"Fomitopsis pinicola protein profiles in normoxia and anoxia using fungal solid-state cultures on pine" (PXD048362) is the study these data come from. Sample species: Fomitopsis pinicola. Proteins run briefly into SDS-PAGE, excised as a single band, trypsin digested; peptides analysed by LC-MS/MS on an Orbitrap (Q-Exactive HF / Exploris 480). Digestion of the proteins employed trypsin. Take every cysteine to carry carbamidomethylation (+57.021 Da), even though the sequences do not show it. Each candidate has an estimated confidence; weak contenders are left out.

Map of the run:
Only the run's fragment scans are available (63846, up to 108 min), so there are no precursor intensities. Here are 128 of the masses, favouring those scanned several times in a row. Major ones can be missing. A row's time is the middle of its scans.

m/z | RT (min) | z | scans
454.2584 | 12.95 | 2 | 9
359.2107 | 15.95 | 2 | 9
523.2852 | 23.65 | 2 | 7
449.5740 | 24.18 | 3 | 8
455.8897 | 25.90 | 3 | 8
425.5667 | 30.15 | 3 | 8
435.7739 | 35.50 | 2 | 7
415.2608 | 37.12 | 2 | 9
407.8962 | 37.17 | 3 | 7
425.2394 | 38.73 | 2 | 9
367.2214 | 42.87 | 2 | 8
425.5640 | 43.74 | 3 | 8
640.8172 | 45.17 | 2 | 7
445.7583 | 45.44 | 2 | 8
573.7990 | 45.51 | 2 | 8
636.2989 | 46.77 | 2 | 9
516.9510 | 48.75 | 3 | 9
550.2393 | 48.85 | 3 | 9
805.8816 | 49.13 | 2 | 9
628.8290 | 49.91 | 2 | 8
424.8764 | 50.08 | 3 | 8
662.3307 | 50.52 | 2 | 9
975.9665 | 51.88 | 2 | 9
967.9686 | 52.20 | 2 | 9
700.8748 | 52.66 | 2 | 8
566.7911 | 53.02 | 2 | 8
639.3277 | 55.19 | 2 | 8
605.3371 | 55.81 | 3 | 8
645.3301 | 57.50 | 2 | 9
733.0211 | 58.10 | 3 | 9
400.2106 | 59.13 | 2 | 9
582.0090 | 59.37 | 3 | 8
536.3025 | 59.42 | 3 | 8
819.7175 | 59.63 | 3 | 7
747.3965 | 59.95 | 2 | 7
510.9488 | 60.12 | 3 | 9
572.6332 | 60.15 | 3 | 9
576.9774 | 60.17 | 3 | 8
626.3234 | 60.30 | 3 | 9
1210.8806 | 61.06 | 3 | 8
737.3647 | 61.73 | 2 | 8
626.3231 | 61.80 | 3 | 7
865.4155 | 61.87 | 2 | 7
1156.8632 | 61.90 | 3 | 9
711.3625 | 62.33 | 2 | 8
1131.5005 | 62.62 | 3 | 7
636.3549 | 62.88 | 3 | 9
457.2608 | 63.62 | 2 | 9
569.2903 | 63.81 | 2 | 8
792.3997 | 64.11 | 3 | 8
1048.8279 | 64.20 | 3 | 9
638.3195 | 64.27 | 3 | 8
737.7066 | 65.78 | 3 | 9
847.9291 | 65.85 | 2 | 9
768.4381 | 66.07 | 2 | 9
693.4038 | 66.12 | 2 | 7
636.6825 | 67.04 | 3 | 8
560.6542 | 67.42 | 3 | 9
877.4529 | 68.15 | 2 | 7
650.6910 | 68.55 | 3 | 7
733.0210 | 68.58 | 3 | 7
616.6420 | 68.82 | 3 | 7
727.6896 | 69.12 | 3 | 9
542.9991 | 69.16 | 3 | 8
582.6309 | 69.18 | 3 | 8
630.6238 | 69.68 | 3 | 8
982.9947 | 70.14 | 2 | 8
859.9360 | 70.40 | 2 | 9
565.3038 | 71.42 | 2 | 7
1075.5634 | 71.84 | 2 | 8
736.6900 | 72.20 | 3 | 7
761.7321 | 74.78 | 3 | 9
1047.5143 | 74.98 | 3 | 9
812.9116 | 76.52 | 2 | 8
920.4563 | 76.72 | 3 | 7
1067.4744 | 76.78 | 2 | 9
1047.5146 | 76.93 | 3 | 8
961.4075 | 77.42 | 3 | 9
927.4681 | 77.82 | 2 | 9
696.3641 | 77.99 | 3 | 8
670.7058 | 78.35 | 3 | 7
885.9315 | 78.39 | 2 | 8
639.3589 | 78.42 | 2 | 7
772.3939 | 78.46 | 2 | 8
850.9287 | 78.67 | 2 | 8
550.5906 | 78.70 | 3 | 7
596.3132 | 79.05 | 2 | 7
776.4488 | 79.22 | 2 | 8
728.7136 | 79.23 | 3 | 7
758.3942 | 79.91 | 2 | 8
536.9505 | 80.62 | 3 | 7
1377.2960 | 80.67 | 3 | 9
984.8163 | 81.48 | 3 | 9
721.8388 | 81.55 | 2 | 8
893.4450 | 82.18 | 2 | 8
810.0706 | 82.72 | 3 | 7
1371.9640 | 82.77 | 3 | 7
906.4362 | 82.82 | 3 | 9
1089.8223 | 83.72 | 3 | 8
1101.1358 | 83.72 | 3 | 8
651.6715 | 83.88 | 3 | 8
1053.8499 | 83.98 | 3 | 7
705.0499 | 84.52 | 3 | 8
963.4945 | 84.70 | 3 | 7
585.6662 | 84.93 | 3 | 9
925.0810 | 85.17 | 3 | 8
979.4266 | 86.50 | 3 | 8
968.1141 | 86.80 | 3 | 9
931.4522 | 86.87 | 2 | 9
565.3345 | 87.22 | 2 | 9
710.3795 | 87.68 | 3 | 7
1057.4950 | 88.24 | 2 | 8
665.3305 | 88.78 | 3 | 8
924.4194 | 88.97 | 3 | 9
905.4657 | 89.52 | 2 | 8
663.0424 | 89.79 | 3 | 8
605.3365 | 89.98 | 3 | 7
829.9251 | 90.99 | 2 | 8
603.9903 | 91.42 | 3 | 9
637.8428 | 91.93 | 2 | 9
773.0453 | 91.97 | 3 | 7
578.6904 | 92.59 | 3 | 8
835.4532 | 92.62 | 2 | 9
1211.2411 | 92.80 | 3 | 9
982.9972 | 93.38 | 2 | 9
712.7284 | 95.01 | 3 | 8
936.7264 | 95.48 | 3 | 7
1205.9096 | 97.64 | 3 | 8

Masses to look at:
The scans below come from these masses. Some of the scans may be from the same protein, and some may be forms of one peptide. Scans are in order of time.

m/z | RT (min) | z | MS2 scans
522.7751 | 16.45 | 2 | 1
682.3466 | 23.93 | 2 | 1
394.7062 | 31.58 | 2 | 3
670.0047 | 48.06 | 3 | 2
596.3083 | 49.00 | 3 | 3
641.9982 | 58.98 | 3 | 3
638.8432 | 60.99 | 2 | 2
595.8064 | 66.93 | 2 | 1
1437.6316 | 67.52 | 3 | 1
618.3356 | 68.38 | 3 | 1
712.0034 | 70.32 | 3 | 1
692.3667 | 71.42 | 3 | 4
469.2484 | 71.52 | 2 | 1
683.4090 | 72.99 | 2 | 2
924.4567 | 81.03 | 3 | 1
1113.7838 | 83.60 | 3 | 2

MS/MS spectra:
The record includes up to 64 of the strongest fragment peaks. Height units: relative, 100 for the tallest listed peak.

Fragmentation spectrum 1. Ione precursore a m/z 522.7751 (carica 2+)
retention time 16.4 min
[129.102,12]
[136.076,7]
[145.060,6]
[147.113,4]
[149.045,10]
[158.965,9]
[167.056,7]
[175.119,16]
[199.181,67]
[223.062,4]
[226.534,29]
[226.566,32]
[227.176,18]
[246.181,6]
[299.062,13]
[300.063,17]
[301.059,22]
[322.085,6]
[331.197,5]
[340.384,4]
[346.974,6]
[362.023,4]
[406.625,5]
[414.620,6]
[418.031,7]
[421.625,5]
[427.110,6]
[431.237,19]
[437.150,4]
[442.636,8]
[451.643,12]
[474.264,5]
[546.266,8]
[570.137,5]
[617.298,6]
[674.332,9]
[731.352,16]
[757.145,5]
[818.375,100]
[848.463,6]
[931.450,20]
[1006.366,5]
Top candidate: ILSGGADNAAR [0.99]
Explained peaks:
175.119,y1
431.237,y4
546.266,y5
617.298,y6
674.332,y7
731.352,y8
818.375,y9
931.450,y10
227.176,b2
199.181,a2
145.060,internal SG

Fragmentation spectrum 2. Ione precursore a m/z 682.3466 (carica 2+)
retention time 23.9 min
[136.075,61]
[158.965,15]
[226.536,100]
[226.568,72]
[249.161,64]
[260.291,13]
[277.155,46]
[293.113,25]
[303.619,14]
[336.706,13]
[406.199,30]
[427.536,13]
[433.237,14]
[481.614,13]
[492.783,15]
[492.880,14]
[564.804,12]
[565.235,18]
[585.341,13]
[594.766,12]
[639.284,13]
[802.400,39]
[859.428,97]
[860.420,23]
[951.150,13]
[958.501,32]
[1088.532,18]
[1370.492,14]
Top candidate: IYEVGPSGQTQGK [0.90]
Explained peaks:
433.237,y4
802.400,y8
859.428,y9
958.501,y10
277.155,b2
406.199,b3
249.161,a2
293.113,internal YE
136.075,Y immonium

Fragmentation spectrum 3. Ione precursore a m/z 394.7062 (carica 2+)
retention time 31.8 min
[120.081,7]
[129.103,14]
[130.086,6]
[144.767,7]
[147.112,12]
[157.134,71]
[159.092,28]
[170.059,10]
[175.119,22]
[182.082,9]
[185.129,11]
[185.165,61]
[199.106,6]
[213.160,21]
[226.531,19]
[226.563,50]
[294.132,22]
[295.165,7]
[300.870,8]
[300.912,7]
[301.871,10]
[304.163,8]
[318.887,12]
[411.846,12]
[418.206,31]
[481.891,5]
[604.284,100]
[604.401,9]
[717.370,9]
Top candidate: ALWDAGR [0.70]
Explained peaks:
175.119,y1
418.206,y4
604.284,y5
717.370,y6
185.129,b2
294.132,y5-NH3^2
157.134,a2
159.092,W immonium

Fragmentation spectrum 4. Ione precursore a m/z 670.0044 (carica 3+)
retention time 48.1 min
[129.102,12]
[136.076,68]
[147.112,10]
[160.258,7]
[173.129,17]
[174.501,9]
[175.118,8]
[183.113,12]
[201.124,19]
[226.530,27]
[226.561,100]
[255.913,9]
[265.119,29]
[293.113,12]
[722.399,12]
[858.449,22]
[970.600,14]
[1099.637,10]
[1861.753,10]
Top candidate: YESGGASEQEAGIKDLVVR [0.90]
Explained peaks:
175.118,y1
970.600,y9
1099.637,y10
722.399,y13^2
858.449,y17^2
293.113,b2
265.119,a2
136.076,Y immonium

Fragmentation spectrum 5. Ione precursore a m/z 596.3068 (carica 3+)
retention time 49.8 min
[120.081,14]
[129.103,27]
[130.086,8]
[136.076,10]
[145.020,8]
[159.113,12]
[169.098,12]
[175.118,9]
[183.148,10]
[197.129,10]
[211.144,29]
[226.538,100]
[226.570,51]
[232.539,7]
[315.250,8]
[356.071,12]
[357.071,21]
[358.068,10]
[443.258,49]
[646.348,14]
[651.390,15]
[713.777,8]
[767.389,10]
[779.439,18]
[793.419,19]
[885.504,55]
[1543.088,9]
Top candidate: none found

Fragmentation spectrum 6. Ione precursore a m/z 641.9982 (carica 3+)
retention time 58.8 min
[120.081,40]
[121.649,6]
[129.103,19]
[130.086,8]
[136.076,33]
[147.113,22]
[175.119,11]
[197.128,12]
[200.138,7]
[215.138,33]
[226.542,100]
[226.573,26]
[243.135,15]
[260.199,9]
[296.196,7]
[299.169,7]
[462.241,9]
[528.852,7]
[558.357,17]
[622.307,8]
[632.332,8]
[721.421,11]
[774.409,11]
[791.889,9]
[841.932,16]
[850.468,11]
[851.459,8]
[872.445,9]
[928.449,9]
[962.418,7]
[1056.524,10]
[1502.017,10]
Top candidate: ELVFREDGQEYAQVIK [0.99]
Explained peaks:
147.113,y1
260.199,y2
558.357,y5
721.421,y6
850.468,y7
791.889,y13^2
243.135,b2
774.409,b6
129.103,y1-H2O
130.086,y1-NH3
928.449,b8-H2O
1056.524,b9-H2O
215.138,a2
299.169,internal AQV
120.081,F immonium
136.076,Y immonium

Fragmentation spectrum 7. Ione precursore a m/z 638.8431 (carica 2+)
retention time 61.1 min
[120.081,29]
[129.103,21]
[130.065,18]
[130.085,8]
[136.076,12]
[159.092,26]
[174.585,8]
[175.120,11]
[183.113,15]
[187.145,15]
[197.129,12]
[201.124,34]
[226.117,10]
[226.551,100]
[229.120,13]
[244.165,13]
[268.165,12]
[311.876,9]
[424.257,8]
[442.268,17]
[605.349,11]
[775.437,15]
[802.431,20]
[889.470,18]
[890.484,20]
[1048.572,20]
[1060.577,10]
Top candidate: unassigned

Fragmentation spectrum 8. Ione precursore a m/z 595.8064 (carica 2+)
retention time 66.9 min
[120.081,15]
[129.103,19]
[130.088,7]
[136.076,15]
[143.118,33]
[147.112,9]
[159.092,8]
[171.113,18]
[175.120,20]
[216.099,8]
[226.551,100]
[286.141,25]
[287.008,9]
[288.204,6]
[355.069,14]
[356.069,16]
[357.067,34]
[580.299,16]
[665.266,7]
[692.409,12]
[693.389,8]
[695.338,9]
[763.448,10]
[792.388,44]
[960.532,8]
Top candidate: GLDLPDYEIR [0.99]
Explained peaks:
175.120,y1
288.204,y2
695.338,y5
792.388,y6
171.113,b2
286.141,b3
143.118,a2
136.076,Y immonium

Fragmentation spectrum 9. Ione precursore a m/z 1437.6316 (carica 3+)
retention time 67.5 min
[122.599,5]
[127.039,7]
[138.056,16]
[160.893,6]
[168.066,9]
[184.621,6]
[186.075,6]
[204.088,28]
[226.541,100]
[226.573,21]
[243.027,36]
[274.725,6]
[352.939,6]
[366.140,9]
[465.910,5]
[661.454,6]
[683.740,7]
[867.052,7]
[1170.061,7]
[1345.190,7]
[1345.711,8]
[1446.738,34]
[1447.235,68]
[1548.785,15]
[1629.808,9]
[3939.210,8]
Top candidate: unknown

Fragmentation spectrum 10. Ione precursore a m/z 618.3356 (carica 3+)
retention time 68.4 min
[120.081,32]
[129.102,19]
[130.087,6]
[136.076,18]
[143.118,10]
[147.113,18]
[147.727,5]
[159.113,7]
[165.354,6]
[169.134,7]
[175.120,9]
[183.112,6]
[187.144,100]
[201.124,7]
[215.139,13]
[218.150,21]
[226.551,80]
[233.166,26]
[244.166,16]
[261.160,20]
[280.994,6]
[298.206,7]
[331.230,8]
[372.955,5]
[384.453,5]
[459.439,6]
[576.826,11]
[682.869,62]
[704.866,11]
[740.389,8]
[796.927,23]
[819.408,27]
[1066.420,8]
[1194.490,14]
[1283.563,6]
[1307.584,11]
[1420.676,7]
Top candidate: LFLDPDELPNRGPTLR [0.90]
Explained peaks:
175.120,y1
576.826,y10^2
682.869,y12^2
740.389,y13^2
796.927,y14^2
261.160,b2
233.166,a2
120.081,F immonium

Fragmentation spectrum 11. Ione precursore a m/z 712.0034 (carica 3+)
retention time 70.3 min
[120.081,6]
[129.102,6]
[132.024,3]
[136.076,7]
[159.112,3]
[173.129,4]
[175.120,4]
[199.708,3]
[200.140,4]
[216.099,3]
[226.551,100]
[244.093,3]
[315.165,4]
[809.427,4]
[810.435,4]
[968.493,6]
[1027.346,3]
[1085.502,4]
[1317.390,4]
Top candidate: KADLGHNLYSAEYASDHSR [0.60]
Explained peaks:
175.120,y1
200.140,b2
315.165,b3
136.076,Y immonium

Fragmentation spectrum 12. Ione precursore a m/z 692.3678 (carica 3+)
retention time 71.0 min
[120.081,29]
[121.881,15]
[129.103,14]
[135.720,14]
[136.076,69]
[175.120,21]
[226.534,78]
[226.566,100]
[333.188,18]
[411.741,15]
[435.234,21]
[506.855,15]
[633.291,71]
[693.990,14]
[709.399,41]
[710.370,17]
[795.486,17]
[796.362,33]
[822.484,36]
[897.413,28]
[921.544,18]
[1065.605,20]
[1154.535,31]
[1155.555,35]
Top candidate: LRDIPNLVSGLTYGAGDASR [0.90]
Explained peaks:
175.120,y1
333.188,y3
633.291,y7
796.362,y8
897.413,y9
1154.535,y12
709.399,b6
822.484,b7
411.741,b7^2
921.544,b8
1065.605,b10
136.076,Y immonium

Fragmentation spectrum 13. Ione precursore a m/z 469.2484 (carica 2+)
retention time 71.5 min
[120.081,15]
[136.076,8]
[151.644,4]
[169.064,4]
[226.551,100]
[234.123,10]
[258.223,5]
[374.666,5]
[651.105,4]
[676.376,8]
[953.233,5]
Top candidate: FNPFSAVR [0.60]
Explained peaks:
676.376,y6
234.123,a2
120.081,F immonium

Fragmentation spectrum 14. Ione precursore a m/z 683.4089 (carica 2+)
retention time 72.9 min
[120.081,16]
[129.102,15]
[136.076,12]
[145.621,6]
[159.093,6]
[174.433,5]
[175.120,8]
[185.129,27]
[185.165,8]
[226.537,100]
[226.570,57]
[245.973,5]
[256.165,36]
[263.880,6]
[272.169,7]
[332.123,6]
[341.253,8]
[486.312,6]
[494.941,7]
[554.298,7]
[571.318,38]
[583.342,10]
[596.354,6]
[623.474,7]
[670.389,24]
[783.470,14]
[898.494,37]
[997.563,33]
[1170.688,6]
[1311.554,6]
Top candidate: LAALVDIVPPTTR [0.99]
Explained peaks:
175.120,y1
571.318,y5
670.389,y6
783.470,y7
898.494,y8
997.563,y9
185.129,b2
256.165,b3
583.342,b6
554.298,y5-NH3

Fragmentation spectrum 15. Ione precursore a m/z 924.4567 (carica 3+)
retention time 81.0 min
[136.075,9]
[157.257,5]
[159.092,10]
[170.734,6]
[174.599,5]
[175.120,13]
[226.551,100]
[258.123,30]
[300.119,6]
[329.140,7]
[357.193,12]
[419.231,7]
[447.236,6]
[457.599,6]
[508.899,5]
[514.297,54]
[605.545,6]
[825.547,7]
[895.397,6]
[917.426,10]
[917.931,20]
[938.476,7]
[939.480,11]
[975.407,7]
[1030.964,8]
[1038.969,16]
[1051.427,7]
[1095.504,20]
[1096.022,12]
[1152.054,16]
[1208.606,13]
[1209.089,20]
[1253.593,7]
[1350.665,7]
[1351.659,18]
Top candidate: no peptide assigned

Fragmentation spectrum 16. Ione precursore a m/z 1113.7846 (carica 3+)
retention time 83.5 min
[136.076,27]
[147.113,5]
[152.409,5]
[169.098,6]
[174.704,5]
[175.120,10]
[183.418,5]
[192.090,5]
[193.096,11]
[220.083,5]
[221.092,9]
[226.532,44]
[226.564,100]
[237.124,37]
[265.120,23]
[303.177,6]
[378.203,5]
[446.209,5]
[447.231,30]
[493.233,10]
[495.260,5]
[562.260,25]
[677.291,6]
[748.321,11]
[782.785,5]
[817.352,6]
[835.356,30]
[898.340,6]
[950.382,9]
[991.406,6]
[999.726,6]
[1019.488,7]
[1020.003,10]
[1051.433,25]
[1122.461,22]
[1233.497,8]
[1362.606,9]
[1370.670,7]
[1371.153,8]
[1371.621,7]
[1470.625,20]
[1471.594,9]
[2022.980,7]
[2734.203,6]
Top candidate: no reliable match

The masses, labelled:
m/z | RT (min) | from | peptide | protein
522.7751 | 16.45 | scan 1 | ILSGGADNAAR | Poly+ RNA export protein (S8FJY3)
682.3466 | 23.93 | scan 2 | IYEVGPSGQTQGK | Poly+ RNA export protein (S8FJY3)
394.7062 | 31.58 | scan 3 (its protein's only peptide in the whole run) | ALWDAGR (uncertain) | Amidase domain-containing protein (S8DWG5), if the peptide is right (rests on one peptide)
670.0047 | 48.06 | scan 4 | YESGGASEQEAGIKDLVVR | Mannose-6-phosphate isomerase (S8EI95)
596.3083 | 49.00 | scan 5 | no label | -
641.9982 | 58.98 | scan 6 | ELVFREDGQEYAQVIK | Eukaryotic translation initiation factor 4C (S8EDT6)
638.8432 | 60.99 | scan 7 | no label | -
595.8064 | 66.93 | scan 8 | GLDLPDYEIR | MMS19 nucleotide excision repair protein (S8EEL9)
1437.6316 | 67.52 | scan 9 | no label | -
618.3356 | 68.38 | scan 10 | LFLDPDELPNRGPTLR | MMS19 nucleotide excision repair protein (S8EEL9)
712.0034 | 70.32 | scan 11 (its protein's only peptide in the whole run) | KADLGHNLYSAEYASDHSR (uncertain) | tRNA-guanine(15) transglycosylase-like domain-containing protein (A0A165Q688), if the peptide is right (rests on one peptide)
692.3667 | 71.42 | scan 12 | LRDIPNLVSGLTYGAGDASR | Mannose-6-phosphate isomerase (S8EI95)
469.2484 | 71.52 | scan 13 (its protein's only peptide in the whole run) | FNPFSAVR (uncertain) | Peptidase C14 caspase domain-containing protein (S8DNM9), if the peptide is right (rests on one peptide)
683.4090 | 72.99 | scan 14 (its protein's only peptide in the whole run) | LAALVDIVPPTTR | Mitochondrial import translocase, subunit Tom22 (A0A165LWB7) (rests on one peptide)
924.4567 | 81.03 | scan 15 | no label | -
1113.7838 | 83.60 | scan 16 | no label | -

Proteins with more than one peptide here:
- Scans 1 and 2: 2 peptides of Poly+ RNA export protein (FOMPIDRAFT_158690, S8FJY3, Fomitopsis schrenkii). These scans cover residues 55-67 and 88-98 of its 353 residues.
- Scans 4 and 12: 2 peptides of Mannose-6-phosphate isomerase (FOMPIDRAFT_1027596, S8EI95, Fomitopsis schrenkii). These scans cover residues 225-243 and 305-324 of its 424 residues.
- Scans 8 and 10: 2 peptides of MMS19 nucleotide excision repair protein (FOMPIDRAFT_1142982, S8EEL9, Fomitopsis schrenkii). These scans cover residues 388-403 and 926-935 of its 1043 residues.